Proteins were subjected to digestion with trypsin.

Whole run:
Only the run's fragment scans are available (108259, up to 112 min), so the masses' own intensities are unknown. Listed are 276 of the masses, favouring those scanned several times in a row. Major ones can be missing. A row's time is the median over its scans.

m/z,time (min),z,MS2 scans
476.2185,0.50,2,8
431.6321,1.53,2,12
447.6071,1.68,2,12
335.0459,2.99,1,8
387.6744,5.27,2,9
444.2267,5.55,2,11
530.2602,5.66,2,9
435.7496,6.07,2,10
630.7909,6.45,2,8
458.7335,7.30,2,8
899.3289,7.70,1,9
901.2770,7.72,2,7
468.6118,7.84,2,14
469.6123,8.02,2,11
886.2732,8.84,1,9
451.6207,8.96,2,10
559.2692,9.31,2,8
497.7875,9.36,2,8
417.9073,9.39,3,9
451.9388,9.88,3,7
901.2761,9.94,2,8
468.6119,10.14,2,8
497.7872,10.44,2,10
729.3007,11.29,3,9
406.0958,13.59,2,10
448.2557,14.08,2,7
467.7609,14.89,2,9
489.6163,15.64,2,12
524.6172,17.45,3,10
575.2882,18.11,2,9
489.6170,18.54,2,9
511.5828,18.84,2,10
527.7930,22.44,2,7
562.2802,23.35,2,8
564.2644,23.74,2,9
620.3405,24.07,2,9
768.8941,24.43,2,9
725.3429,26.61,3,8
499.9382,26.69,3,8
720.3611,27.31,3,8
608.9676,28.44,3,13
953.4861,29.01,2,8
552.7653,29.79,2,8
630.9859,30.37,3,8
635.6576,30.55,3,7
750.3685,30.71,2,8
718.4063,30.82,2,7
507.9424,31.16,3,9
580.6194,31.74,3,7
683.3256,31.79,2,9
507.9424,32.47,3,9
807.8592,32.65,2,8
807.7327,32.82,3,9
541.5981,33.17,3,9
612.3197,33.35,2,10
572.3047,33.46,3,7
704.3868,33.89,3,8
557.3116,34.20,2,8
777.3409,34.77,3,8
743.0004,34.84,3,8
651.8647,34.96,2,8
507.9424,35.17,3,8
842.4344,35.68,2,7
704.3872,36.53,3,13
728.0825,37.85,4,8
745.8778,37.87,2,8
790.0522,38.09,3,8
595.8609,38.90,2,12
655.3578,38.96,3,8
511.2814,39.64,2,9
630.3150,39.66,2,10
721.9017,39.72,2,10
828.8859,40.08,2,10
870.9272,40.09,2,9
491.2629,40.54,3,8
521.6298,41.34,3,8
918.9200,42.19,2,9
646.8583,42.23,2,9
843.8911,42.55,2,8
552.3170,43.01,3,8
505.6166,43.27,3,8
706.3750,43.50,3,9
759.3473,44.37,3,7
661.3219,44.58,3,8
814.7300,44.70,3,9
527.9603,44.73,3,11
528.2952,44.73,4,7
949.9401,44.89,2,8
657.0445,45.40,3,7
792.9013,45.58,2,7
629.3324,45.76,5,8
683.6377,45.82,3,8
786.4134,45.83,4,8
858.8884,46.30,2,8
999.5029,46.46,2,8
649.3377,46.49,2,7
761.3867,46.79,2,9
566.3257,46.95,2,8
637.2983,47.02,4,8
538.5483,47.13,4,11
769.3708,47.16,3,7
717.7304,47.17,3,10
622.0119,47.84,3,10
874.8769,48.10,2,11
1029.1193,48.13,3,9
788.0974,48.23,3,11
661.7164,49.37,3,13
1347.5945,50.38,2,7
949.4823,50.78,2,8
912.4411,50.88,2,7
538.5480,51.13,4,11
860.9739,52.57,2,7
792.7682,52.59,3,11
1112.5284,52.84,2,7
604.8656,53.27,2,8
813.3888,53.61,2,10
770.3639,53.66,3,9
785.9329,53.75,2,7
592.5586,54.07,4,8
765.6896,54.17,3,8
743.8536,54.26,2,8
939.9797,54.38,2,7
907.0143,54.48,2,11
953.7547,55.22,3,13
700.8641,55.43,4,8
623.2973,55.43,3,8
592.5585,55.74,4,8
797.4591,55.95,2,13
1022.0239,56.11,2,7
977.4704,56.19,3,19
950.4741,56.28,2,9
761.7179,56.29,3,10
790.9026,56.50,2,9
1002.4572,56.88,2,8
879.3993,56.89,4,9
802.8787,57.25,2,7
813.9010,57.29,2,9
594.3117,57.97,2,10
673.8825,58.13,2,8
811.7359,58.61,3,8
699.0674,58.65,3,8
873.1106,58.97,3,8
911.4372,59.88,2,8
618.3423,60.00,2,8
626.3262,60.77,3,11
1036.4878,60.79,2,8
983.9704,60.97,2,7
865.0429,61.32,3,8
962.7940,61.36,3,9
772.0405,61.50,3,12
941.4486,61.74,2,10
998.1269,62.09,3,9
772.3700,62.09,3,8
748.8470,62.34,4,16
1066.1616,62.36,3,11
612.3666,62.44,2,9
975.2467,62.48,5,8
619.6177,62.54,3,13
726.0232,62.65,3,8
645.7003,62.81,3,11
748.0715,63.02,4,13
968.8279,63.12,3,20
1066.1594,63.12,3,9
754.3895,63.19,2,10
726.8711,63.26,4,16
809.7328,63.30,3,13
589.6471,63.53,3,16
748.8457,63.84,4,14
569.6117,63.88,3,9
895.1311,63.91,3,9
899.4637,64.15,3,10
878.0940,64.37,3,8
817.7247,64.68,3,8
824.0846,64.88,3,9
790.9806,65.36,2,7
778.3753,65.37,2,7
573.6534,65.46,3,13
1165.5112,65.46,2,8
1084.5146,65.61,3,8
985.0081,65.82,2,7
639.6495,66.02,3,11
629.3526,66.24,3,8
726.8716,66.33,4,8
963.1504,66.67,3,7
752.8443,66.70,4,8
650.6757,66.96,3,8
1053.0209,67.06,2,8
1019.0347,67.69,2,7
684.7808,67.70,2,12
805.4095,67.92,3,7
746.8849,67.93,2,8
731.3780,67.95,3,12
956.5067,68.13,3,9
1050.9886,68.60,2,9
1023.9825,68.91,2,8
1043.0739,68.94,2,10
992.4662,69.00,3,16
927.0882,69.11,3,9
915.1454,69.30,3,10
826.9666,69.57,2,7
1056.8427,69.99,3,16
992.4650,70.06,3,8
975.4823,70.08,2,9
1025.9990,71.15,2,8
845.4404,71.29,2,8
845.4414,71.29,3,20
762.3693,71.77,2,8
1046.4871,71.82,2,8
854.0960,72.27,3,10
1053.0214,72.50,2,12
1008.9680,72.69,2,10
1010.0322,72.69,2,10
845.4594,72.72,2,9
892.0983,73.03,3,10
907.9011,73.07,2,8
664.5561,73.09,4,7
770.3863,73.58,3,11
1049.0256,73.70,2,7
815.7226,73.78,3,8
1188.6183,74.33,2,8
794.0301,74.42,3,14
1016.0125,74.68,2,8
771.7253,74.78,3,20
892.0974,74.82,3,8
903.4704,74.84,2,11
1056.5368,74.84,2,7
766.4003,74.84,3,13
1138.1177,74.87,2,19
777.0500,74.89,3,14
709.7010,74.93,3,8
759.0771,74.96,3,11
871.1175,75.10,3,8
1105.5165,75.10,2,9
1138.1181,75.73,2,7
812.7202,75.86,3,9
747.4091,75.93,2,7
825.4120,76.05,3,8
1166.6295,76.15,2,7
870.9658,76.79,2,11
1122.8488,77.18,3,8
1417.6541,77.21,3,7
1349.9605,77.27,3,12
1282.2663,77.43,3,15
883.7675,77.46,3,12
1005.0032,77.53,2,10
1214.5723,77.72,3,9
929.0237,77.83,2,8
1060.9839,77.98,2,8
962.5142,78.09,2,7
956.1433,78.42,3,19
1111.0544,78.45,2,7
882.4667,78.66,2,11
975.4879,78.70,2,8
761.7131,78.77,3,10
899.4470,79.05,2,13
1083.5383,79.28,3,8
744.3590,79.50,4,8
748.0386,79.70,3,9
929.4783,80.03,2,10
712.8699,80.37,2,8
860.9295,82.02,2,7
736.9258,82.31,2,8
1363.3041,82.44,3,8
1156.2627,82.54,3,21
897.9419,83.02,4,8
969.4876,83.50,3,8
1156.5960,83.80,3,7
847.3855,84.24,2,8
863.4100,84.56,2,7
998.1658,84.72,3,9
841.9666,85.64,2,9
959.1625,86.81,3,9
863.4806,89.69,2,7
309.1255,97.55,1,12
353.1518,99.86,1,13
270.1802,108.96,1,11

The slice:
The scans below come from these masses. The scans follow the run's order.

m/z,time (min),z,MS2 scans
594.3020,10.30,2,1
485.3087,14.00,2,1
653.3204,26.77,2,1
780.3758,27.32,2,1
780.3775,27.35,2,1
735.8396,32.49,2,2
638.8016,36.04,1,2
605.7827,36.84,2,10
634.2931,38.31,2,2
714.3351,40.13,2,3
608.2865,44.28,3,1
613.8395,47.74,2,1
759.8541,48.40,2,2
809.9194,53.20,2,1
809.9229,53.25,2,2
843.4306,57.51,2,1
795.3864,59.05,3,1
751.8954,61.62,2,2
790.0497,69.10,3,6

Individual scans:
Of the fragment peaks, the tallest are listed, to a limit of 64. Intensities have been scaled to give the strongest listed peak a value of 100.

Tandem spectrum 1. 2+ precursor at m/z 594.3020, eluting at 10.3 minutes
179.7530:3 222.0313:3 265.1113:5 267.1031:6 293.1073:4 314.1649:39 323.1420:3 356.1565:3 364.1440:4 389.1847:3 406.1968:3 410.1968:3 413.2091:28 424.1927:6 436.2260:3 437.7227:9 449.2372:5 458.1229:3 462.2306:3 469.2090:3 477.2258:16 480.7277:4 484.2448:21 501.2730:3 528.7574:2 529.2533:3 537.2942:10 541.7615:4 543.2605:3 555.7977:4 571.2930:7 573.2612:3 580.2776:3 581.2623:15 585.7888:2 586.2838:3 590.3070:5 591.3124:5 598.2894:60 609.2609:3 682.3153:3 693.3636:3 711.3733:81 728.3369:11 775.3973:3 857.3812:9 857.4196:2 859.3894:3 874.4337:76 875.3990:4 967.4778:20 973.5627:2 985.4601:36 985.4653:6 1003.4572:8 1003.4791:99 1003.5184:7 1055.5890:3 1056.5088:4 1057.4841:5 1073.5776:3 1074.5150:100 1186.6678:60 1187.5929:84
Potential peptides: {"IAEYLNAHEK": "99%"}
What each peak is:
ion	m/z
y9	1074.52
y8	1003.48
prec	1187.59
y6	711.37
y7	874.43
y5	598.29
b3	314.16
y3	413.21
y4	484.24
b4	477.23
y5-17	581.26
y7^2	437.72
y8-18	985.47
a4	449.24
y9-17	1057.48
b5	590.31
AEY internal	364.14
y9-18	1056.51
NAH internal	323.14
y9-17^2	529.25
y5-18	580.28
y6-18	693.36
LNAH internal	436.23
YLNA internal	462.23
EYL internal	406.20
b7	775.40
y7-17	857.42
y9-18^2	528.76
prec-17^2	585.79

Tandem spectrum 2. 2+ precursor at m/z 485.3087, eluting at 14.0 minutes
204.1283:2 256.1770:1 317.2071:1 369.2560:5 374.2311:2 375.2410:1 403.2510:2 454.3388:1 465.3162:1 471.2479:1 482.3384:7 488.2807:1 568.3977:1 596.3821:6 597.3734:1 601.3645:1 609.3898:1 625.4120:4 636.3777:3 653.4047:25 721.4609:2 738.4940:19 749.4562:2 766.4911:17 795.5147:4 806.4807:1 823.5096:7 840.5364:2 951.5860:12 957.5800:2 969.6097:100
Potential peptides: {"RVILNGLGK": "99%"}
What each peak is:
ion	m/z
prec	969.61
b6	653.40
a7	738.49
b7	766.49
b8	823.51
b4	482.34
b5	596.38
b3	369.26
a6	625.41
a8	795.51
b6-17	636.38
b7-17	749.46
y4	374.23
b8-18^2	403.25
b2	256.18
b4-17	465.32
y5-17	471.25
y6	601.36
y5	488.28
b7-17^2	375.24
b8-17	806.48

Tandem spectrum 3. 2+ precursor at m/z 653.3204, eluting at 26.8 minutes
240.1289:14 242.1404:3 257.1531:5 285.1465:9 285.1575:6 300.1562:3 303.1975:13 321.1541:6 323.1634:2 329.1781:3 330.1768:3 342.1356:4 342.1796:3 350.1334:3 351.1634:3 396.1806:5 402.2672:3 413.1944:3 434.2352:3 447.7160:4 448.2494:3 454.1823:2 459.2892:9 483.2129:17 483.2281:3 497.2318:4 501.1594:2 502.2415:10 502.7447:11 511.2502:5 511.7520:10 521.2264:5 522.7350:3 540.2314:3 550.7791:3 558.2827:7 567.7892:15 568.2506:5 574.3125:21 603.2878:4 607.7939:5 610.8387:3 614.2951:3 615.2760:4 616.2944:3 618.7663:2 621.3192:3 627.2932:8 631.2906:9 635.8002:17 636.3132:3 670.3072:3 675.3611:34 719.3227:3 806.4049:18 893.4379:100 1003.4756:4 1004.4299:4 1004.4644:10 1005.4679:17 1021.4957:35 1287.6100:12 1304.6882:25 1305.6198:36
Potential peptides: {"GNIQSMTDGVGVK": "99%"}
What each peak is:
ion	m/z
y9	893.44
y10	1021.50
y7	675.36
y6	574.31
y8	806.40
b5-17	483.21
y11^2	567.79
y3	303.20
y10-17^2	502.74
y10-18^2	502.24
y10-17	1004.46
y5	459.29
b6	631.29
b3	285.16
y10^2	511.25
b4-17	396.18
a6	603.29
y10-18	1003.48
y12-17^2	616.29
y7-18^2	329.18
y4	402.27

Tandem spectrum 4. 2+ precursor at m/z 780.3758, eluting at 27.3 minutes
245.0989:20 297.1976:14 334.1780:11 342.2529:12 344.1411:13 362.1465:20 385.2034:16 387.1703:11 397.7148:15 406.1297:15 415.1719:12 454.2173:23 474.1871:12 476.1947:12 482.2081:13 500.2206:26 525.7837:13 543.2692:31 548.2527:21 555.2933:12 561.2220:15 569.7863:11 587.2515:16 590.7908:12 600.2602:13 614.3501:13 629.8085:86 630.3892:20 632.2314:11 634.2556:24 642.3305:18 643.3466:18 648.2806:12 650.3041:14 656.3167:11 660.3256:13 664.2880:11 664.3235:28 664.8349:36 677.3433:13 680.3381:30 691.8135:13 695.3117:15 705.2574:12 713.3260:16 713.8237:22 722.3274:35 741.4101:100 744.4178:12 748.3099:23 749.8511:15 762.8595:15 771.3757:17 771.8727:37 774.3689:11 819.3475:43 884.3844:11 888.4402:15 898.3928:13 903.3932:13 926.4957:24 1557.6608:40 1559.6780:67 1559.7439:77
Potential peptides: {"AKVEDVVANGTNEDV": "90%"}
What each peak is:
ion	m/z
b7	741.41
prec	1559.74
y8	819.35
prec-17^2	771.87
b5	543.27
b13^2	664.32
y6	634.26
b9	926.50
y7	748.31
b14-17^2+i	713.82
y3	362.15
b6	642.33
prec-18^2	771.38
DVVA internal	385.20
b14-17^2	713.33
b8-18^2	397.71
a6	614.35
y3-18	344.14
b12-18^2	590.79
y4	476.19

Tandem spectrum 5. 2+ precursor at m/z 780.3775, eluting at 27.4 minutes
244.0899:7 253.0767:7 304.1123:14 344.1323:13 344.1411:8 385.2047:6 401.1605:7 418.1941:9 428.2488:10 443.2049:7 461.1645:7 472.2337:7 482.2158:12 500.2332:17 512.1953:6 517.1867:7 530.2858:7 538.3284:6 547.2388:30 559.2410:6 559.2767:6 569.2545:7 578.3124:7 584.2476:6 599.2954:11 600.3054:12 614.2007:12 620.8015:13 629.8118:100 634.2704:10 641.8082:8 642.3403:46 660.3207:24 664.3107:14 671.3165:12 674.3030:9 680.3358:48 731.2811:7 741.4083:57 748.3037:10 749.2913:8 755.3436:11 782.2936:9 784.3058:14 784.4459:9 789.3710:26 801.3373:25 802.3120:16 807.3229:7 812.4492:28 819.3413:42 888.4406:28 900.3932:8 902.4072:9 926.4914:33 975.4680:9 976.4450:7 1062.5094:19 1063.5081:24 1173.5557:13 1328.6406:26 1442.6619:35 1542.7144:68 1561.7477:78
The same precursor as scan 4 and at about the same time. Recurring here: that scan's b6, b7, b9, y6, y7 and y8.
Potential peptides: {"AKVEDVVANGTNEDV": "90%"}
What each peak is:
ion	m/z
b7	741.41
b6	642.34
y8	819.34
b14	1442.66
b9	926.49
b8	812.45
y8-18	801.34
y8-17	802.31
b4	428.25
y7	748.30
y6	634.27
a8	784.45
y3-18	344.14
y9-18	900.39
y7-17	731.28
KVED internal	472.23
DVVA internal	385.20

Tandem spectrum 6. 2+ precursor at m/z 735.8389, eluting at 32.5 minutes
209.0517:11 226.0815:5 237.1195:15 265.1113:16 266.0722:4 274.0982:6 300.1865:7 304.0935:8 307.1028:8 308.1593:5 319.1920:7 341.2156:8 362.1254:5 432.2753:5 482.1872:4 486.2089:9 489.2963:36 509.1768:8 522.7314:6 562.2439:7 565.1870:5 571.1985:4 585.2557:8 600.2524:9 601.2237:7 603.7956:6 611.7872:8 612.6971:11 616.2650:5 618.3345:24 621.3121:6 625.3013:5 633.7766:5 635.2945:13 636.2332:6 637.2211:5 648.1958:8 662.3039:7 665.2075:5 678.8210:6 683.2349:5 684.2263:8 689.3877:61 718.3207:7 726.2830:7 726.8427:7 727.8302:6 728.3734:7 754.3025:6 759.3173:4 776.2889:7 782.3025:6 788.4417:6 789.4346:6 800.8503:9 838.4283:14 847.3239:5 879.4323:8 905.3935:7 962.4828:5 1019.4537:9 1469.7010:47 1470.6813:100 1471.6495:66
Potential peptides: no reliable match

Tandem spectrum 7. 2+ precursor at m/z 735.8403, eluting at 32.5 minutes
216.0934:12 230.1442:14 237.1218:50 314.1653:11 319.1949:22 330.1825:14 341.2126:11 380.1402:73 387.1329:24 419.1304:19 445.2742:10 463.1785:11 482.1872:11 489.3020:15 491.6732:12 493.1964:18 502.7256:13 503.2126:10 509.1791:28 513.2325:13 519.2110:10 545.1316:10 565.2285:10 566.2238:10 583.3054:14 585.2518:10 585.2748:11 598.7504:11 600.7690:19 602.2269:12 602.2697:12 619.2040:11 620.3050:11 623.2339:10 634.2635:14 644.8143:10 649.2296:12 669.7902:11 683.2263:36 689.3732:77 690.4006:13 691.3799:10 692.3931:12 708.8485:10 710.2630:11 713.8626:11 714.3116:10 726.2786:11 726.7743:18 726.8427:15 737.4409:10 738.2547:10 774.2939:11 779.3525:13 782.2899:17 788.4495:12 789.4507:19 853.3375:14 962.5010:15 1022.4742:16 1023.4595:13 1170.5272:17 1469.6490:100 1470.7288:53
Potential peptides: unknown

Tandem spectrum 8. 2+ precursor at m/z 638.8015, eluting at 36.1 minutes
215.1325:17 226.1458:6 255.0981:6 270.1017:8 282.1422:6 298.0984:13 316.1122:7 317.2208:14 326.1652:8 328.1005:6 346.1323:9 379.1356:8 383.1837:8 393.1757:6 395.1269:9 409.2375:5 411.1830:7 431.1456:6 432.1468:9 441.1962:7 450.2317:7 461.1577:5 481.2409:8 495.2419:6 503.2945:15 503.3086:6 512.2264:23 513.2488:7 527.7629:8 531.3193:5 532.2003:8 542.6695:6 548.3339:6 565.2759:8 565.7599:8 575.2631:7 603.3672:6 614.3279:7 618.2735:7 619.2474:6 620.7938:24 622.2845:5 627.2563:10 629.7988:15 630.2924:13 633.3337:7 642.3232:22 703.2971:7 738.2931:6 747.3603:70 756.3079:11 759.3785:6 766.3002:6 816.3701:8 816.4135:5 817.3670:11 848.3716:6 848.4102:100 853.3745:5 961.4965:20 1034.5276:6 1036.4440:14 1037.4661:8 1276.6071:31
Potential peptides: {"EGELTDEWVAK": "99%"}
What each peak is:
ion	m/z
y7	848.41
y6	747.36
prec	1276.61
b5-18	512.23
y8	961.50
y4	503.29
prec-18^2	629.80
y3	317.22
prec-17^2	630.29
b3-18	298.10
b7-18	756.31
b6-18	627.26
y10-18^2	565.28
TDEW internal	532.20
b3	316.11
b4-18	411.18
y5-18	614.33

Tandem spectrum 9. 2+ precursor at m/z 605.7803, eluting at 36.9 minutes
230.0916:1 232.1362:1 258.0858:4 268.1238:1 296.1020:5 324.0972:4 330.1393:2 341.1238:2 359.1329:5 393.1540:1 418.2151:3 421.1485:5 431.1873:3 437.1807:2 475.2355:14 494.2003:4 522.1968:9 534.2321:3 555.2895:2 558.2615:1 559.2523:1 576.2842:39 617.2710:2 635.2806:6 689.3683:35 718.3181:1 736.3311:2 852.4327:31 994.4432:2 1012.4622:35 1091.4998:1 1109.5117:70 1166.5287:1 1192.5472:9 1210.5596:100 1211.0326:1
Potential peptides: {"TPC[Carbamidomethyl]YITGWGR": "99%"}
What each peak is:
ion	m/z
prec	1210.56
y9	1109.51
y5	576.28
y8	1012.46
y6	689.37
y7	852.43
y4	475.24
b4	522.20
b5	635.28
C[Carbamidomethyl]Y-28 internal	296.10
PC[Carbamidomethyl]Y internal	421.15
b3	359.13
a4	494.20
C[Carbamidomethyl]Y internal	324.10
PC[Carbamidomethyl]YI internal	534.23
y3	418.22
y8-18	994.44
b6	736.33
C[Carbamidomethyl]YI internal	437.18
b3-18	341.12
b5-18	617.27
y5-17	559.25
y2	232.14
y9-18	1091.50
b6-18	718.32

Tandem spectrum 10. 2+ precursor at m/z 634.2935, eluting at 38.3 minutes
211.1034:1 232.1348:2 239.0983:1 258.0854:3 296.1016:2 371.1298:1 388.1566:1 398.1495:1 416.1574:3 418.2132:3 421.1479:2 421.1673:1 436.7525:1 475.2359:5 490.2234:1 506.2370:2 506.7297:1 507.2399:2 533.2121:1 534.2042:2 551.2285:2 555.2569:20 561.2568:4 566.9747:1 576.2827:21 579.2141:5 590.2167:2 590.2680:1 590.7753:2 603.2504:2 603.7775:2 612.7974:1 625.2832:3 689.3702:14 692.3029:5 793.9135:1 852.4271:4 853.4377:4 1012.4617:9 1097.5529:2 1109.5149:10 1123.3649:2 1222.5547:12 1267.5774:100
Relative to scan 9, the neutral mass is about 57.03 Da heavier. Shared peaks include scan 9's y2, y3, y4, y5, y6, y7, y8 and y9. Moved by the same mass: that scan's b3 to 416.16, b4 to 579.21, b5 to 692.30.
Potential peptides: {"[Carbamidomethyl]-TPC[Carbamidomethyl]YITGWGR": "85%"}
What each peak is:
ion	m/z
prec	1267.58
y5	576.28
y9^2	555.26
y6	689.37
y9	1109.51
y8	1012.46
y4	475.24
b5	692.30
b4	579.21
y7	852.43
b3	416.16
y3	418.21
prec-18^2	625.28
PC[Carbamidomethyl]Y internal	421.15
y2	232.13
y8^2	506.73
a3	388.16
b3-18	398.15

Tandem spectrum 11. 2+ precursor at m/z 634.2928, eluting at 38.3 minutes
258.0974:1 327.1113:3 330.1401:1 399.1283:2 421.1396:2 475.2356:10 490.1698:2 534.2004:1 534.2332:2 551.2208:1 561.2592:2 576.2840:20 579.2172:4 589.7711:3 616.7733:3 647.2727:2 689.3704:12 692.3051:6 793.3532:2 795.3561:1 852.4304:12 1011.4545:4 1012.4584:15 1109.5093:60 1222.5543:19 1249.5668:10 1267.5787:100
The same precursor as scan 10 and at about the same time. Recurring here: scan 10's b4, b5, y4, y5, y6, y7, y8 and y9.
Potential peptides: {"[Carbamidomethyl]-TPC[Carbamidomethyl]YITGWGR": "85%"}
What each peak is:
ion	m/z
prec	1267.58
y9	1109.51
y5	576.28
y8	1012.46
y6	689.37
y7	852.43
y4	475.24
b5	692.31
b4	579.22
PC[Carbamidomethyl]YI internal	534.23
b6	793.35
a4	551.22

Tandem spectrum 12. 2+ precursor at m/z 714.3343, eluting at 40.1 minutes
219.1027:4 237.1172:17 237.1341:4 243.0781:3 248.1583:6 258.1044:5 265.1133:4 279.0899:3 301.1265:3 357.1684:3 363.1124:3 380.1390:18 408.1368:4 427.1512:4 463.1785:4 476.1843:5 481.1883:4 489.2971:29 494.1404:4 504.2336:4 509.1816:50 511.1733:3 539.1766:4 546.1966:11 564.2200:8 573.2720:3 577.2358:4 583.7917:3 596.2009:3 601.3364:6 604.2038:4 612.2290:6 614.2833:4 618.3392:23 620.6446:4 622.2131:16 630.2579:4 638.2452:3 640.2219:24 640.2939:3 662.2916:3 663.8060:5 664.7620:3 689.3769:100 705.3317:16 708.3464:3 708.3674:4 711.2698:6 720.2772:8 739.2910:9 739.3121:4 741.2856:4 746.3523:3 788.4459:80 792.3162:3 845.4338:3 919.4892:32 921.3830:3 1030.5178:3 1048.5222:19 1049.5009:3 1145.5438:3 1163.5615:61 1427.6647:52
Potential peptides: {"TYDEMVAEGLATK": "99%"}
What each peak is:
ion	m/z
y7	689.38
y8	788.45
y11	1163.56
prec	1427.66
b4	509.18
y9	919.49
y5	489.30
b5	640.22
y6	618.34
y10	1048.52
b3	380.14
a2	237.12
b5-18	622.21
prec-18^2	705.33
b6	739.29
a5	612.23
y2	248.16
y12^2	663.81
AEG internal	258.10
b2	265.11
a4	481.19
YDEM internal	539.18
YDE internal	408.14
y11-18^2	573.27
b7-18	792.32
y11-18	1145.54
y10-18	1030.52

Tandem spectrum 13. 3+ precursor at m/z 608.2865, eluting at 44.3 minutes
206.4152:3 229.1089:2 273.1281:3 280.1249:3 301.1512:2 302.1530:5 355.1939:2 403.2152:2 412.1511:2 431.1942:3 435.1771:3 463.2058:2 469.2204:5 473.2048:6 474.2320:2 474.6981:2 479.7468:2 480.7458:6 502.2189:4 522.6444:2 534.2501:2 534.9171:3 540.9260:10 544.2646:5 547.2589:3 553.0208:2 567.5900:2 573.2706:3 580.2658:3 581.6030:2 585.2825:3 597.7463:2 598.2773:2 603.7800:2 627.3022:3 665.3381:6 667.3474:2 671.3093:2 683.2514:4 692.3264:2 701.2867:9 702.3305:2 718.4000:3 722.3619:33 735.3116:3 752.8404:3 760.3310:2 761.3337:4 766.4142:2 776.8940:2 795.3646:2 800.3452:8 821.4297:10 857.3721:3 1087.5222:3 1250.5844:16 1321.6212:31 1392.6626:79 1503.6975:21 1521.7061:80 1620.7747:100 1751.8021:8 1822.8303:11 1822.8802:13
Potential peptides: {"AMVEAAYEHVGPVYMR": "99%"}
What each peak is:
ion	m/z
y14	1620.77
y13	1521.71
y12	1392.66
y6	722.36
y11	1321.62
y13-18	1503.70
y10	1250.58
y14^3	540.93
y7	821.43
y15	1751.80
y5	665.34
y9^2	544.26
y3	469.22
b3	302.15
b4	431.19
y9	1087.52
b6	573.27
y13-17^2	752.84
y8^2	479.75

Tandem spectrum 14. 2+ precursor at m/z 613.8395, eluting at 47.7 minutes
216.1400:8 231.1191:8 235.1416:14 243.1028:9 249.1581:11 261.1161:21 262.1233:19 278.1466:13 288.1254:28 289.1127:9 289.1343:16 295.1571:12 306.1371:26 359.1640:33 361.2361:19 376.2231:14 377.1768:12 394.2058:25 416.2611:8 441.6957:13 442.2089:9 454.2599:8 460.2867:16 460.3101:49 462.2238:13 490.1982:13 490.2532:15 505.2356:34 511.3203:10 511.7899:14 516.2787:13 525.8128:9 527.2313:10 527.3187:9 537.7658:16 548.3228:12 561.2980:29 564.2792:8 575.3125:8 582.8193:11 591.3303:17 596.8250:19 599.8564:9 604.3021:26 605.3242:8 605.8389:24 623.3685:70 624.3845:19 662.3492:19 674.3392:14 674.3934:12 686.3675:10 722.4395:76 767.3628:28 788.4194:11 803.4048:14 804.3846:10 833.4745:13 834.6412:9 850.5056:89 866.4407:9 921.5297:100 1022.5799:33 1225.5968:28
Potential peptides: {"[Carbamidomethyl]-FTAQVYVLTK": "90%"}
What each peak is:
ion	m/z
y8	921.53
y7	850.51
y6	722.44
y5	623.37
y4	460.31
b4	505.24
b3-18	359.16
y9	1022.58
b6	767.36
b5	604.30
b2	306.14
y3	361.24
y9^2	511.79
y7-17	833.47
a2	278.15
b3	377.18
b7	866.44
prec-17^2	605.32

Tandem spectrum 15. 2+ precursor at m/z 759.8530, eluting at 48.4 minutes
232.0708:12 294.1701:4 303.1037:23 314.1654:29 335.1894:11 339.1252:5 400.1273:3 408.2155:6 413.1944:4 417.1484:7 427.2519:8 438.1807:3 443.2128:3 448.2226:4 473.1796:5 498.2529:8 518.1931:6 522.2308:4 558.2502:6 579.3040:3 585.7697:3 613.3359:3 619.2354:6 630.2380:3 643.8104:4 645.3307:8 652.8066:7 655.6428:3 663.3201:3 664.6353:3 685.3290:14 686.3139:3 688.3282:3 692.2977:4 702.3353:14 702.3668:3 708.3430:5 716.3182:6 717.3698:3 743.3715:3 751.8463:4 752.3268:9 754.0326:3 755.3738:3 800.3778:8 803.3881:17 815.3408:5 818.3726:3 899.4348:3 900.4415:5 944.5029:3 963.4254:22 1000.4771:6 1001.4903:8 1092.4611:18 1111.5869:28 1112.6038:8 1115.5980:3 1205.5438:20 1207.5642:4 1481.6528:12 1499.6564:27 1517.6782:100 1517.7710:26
Potential peptides: {"DVVLEC[Carbamidomethyl]TGFYTSK": "99%"}
What each peak is:
ion	m/z
b3	314.17
y8	963.43
y10	1205.54
y9	1092.46
y7	803.39
y6	702.34
y3	335.19
y4	498.25
b4	427.25
y5	645.33
y11^2	652.81
b6	716.32
y11-18^2	643.81
a6	688.33

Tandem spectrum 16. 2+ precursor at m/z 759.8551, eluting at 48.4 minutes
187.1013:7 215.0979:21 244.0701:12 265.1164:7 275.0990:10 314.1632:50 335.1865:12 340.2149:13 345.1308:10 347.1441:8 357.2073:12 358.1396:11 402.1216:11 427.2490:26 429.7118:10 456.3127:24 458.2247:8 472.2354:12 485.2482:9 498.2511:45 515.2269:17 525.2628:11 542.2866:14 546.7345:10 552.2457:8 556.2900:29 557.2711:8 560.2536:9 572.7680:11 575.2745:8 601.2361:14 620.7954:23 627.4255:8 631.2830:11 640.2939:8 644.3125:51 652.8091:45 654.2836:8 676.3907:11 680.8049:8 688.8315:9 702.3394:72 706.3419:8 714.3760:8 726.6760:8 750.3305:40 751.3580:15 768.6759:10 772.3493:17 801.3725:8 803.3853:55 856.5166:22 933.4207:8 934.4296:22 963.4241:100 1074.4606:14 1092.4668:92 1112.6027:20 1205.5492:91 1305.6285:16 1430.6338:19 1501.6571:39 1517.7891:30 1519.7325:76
The same precursor as scan 15 and at about the same time. Shared peaks include that scan's y3, y4, y6, y7, y8, y9, y10 and y11^2.
Potential peptides: {"DVVLEC[Carbamidomethyl]TGFYTSK": "99%"}
What each peak is:
ion	m/z
y8	963.42
y9	1092.47
y10	1205.55
y6	702.34
y7	803.39
y11-17^2	644.31
b3	314.16
y11^2	652.81
y4	498.25
b5	556.29
b4	427.25
b2	215.10
prec-17^2	751.36
y9-18	1074.46
y3	335.19
y9^2	546.73
YT internal	265.12

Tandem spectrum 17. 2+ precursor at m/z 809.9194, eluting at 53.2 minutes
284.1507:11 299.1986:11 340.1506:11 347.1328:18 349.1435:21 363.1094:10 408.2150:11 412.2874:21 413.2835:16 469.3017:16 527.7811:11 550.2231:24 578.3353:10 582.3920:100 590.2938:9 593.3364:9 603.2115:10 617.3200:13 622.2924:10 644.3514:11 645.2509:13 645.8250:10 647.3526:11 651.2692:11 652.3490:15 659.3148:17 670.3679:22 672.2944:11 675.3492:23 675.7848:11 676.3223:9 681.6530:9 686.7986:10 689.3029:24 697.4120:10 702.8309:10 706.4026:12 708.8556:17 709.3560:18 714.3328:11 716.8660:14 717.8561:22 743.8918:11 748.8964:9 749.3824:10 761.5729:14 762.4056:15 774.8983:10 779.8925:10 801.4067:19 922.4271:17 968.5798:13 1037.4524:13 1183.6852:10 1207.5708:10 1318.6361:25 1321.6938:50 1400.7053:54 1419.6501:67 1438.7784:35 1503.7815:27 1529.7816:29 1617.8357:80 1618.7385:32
Potential peptides: {"GKIIGIDLGTTNSC[Carbamidomethyl]VA": "75%"}
What each peak is:
ion	m/z
b6	582.39
b15	1529.78
y5	550.22
b4	412.29
prec-17^2	801.41
SC[Carbamidomethyl]V internal	347.13
y9	922.43
b5	469.30
b10	968.58
y10	1037.45
y6	651.27
b7	697.41
b12	1183.69
y12	1207.57

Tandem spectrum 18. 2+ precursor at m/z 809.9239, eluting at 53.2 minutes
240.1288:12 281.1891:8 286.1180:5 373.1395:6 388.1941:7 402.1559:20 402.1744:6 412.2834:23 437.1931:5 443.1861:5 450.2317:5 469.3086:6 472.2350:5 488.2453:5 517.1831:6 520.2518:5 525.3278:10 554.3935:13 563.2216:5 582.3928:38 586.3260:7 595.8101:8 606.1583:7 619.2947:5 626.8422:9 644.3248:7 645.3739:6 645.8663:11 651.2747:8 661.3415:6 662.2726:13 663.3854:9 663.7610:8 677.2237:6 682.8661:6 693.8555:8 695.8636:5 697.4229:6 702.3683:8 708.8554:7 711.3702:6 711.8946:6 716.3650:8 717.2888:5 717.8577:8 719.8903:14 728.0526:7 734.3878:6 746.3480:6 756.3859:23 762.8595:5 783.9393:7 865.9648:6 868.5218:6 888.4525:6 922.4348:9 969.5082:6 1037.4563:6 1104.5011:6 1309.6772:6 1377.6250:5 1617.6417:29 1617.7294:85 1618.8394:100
Potential peptides: {"GKIIGIDLGTTNSC[Carbamidomethyl]VA": "60%"}
What each peak is:
ion	m/z
prec	1618.84
b6	582.39
b15-18^2	756.39
y9	922.43
b13-18^2	626.84
y6	651.27
b5	469.31
y10	1037.46
b7	697.42

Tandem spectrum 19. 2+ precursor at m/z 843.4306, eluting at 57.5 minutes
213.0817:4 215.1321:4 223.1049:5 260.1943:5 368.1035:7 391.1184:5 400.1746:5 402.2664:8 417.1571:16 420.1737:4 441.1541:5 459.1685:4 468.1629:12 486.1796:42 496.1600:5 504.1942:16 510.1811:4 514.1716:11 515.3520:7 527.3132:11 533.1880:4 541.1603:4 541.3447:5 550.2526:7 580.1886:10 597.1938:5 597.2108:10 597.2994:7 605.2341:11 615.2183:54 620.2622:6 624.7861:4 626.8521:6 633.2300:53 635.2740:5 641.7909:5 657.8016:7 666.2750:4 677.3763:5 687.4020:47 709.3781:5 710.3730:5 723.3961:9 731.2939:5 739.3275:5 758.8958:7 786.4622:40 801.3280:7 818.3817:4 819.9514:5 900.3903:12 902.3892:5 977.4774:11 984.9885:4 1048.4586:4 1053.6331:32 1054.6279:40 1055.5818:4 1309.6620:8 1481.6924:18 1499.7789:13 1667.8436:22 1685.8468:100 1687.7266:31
Potential peptides: {"GEETSEPAVVGDLAALK": "99%"}
What each peak is:
ion	m/z
prec	1685.85
b6-18	615.22
b6	633.23
y7	687.40
b5-18	486.18
y11+i	1054.63
y8	786.46
y11	1053.63
b5	504.19
b4	417.16
y15	1499.78
b9	900.39
a6	605.23
y11^2	527.31
y4	402.27
y5	515.35
b8	801.33
y2	260.19

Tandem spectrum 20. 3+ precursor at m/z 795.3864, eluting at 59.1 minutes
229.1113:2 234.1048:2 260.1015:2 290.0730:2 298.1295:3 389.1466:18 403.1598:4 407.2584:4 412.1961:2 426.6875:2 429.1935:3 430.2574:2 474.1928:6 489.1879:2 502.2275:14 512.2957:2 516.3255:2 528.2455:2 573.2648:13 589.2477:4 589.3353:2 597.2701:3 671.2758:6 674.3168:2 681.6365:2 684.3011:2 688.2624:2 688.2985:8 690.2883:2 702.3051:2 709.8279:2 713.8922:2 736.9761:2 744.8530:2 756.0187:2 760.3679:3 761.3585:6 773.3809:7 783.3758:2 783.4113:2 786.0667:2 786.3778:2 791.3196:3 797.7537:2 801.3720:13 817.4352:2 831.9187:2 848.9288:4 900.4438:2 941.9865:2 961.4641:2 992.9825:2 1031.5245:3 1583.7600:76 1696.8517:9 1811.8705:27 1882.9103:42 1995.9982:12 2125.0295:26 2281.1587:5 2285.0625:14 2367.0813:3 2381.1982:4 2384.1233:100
Potential peptides: {"VC[Carbamidomethyl]ELADIPPVLHM[Oxidation]GSC[Carbamidomethyl]VDISR": "90%"}
What each peak is:
ion	m/z
prec	2384.12
y14	1583.76
y17	1882.91
y16	1811.87
y19	2125.03
b3	389.15
y20	2285.06
b4	502.23
b5	573.26
b7	801.37
y18	1996.00
y15	1696.85
b6	688.30
a7	773.38
C[Carbamidomethyl]EL internal	403.16
y15^2	848.93
y10^2	589.25
ELAD internal	429.19
y5	589.34
b2	260.10
b7-18	783.38

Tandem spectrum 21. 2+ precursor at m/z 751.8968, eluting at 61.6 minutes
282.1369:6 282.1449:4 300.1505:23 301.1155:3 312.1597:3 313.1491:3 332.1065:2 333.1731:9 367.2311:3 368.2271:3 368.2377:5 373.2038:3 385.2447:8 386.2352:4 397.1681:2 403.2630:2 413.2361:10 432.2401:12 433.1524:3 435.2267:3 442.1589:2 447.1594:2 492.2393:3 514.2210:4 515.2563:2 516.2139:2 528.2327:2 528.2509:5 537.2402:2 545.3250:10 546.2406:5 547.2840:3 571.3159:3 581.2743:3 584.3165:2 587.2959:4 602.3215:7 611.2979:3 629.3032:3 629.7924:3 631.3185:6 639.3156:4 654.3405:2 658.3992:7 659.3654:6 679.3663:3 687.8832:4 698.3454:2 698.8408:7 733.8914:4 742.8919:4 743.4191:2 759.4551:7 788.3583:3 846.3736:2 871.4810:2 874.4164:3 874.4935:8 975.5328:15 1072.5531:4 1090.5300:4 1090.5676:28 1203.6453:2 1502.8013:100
Potential peptides: {"EGLIDTDTLIVDAK": "99%"}
What each peak is:
ion	m/z
y10	1090.57
b3	300.15
y9	975.53
y4	432.24
y5	545.33
b4	413.24
y3	333.17
y8	874.49
a4	385.24
y7	759.46
y11^2	602.32
y6	658.40
b3-18	282.14
y10-18	1072.55
prec-18^2	742.89
b6	629.30
DTDT internal	433.15
b6-18	611.30
DTD internal	332.11
y11	1203.65

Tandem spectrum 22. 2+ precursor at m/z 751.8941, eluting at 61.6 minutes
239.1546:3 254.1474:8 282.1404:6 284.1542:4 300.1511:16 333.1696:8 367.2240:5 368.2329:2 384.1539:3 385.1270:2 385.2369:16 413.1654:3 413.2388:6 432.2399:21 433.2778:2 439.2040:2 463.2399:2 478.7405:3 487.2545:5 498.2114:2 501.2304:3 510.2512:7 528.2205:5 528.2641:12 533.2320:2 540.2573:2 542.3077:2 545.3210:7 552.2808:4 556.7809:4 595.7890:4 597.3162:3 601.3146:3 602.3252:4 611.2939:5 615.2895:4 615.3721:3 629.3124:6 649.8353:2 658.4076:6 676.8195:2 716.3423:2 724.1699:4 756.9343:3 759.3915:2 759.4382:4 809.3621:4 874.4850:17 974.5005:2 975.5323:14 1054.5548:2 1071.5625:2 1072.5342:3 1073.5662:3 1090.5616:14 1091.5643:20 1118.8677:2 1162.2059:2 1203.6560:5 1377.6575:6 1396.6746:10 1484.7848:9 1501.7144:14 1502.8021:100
Same precursor as scan 21 and at about the same time. The peaks in common include scan 21's y4, y5, y6, y8, y9, y10, y11 and y11^2.
Potential peptides: {"EGLIDTDTLIVDAK": "99%"}
What each peak is:
ion	m/z
y4	432.24
y10+i	1091.56
y8	874.49
b3	300.15
y10	1090.56
y9	975.53
b5	528.26
y5	545.32
b5-18	510.25
b4	413.24
b6	629.31
b3-18	282.14
y6	658.41
y11	1203.66
b6-18	611.29
y11^2	602.33
a6	601.31
y10-18	1072.53
b10	1071.56

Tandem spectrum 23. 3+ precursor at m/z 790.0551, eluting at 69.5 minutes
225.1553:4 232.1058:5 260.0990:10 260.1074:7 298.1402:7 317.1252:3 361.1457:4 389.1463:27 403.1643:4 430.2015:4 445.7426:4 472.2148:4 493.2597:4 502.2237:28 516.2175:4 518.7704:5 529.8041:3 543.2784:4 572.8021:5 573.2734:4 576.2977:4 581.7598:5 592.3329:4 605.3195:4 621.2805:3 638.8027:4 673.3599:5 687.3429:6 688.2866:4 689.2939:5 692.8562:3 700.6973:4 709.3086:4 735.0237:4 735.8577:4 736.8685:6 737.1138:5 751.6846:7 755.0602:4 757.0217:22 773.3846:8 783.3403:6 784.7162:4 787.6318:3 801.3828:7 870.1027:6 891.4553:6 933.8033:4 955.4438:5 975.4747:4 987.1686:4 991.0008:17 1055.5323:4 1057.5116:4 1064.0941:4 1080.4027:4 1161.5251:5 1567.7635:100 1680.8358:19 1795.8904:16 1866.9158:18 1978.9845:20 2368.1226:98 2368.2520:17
Compared with scan 20, the neutral mass is about 15.99 Da lighter. Recurring here: scan 20's b2, b3, b4, b5, b6 and b7. Moved by the same mass: that scan's y14 to 1567.76, y15 to 1680.84, y16 to 1795.89, y17 to 1866.92.
Potential peptides: {"VC[Carbamidomethyl]ELADIPPVLHMGSC[Carbamidomethyl]VDISR": "90%"}
What each peak is:
ion	m/z
y14	1567.76
b4	502.22
b3	389.15
y15	1680.84
y17	1866.92
y16	1795.89
a7	773.38
b7	801.38
b2	260.11
y12^2	687.34
y10	1161.53
b6	688.29
C[Carbamidomethyl]EL internal	403.16
y13^2	735.86
b5	573.27

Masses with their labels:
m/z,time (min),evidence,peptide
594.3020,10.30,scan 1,IAEYLNAHEK
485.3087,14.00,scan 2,RVILNGLGK
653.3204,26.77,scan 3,GNIQSMTDGVGVK
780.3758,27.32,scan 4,AKVEDVVANGTNEDV
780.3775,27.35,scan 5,AKVEDVVANGTNEDV
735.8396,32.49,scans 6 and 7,unknown
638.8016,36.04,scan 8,EGELTDEWVAK
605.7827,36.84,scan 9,TPC[Carbamidomethyl]YITGWGR
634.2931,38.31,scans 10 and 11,[Carbamidomethyl]-TPC[Carbamidomethyl]YITGWGR
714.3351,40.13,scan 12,TYDEMVAEGLATK
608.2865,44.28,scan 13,AMVEAAYEHVGPVYMR
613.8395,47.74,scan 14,[Carbamidomethyl]-FTAQVYVLTK
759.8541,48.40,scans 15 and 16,DVVLEC[Carbamidomethyl]TGFYTSK
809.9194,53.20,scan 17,GKIIGIDLGTTNSC[Carbamidomethyl]VA (uncertain)
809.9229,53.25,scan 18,GKIIGIDLGTTNSC[Carbamidomethyl]VA (uncertain)
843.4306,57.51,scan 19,GEETSEPAVVGDLAALK
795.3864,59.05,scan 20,VC[Carbamidomethyl]ELADIPPVLHM[Oxidation]GSC[Carbamidomethyl]VDISR
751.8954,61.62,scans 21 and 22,EGLIDTDTLIVDAK
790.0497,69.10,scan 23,VC[Carbamidomethyl]ELADIPPVLHMGSC[Carbamidomethyl]VDISR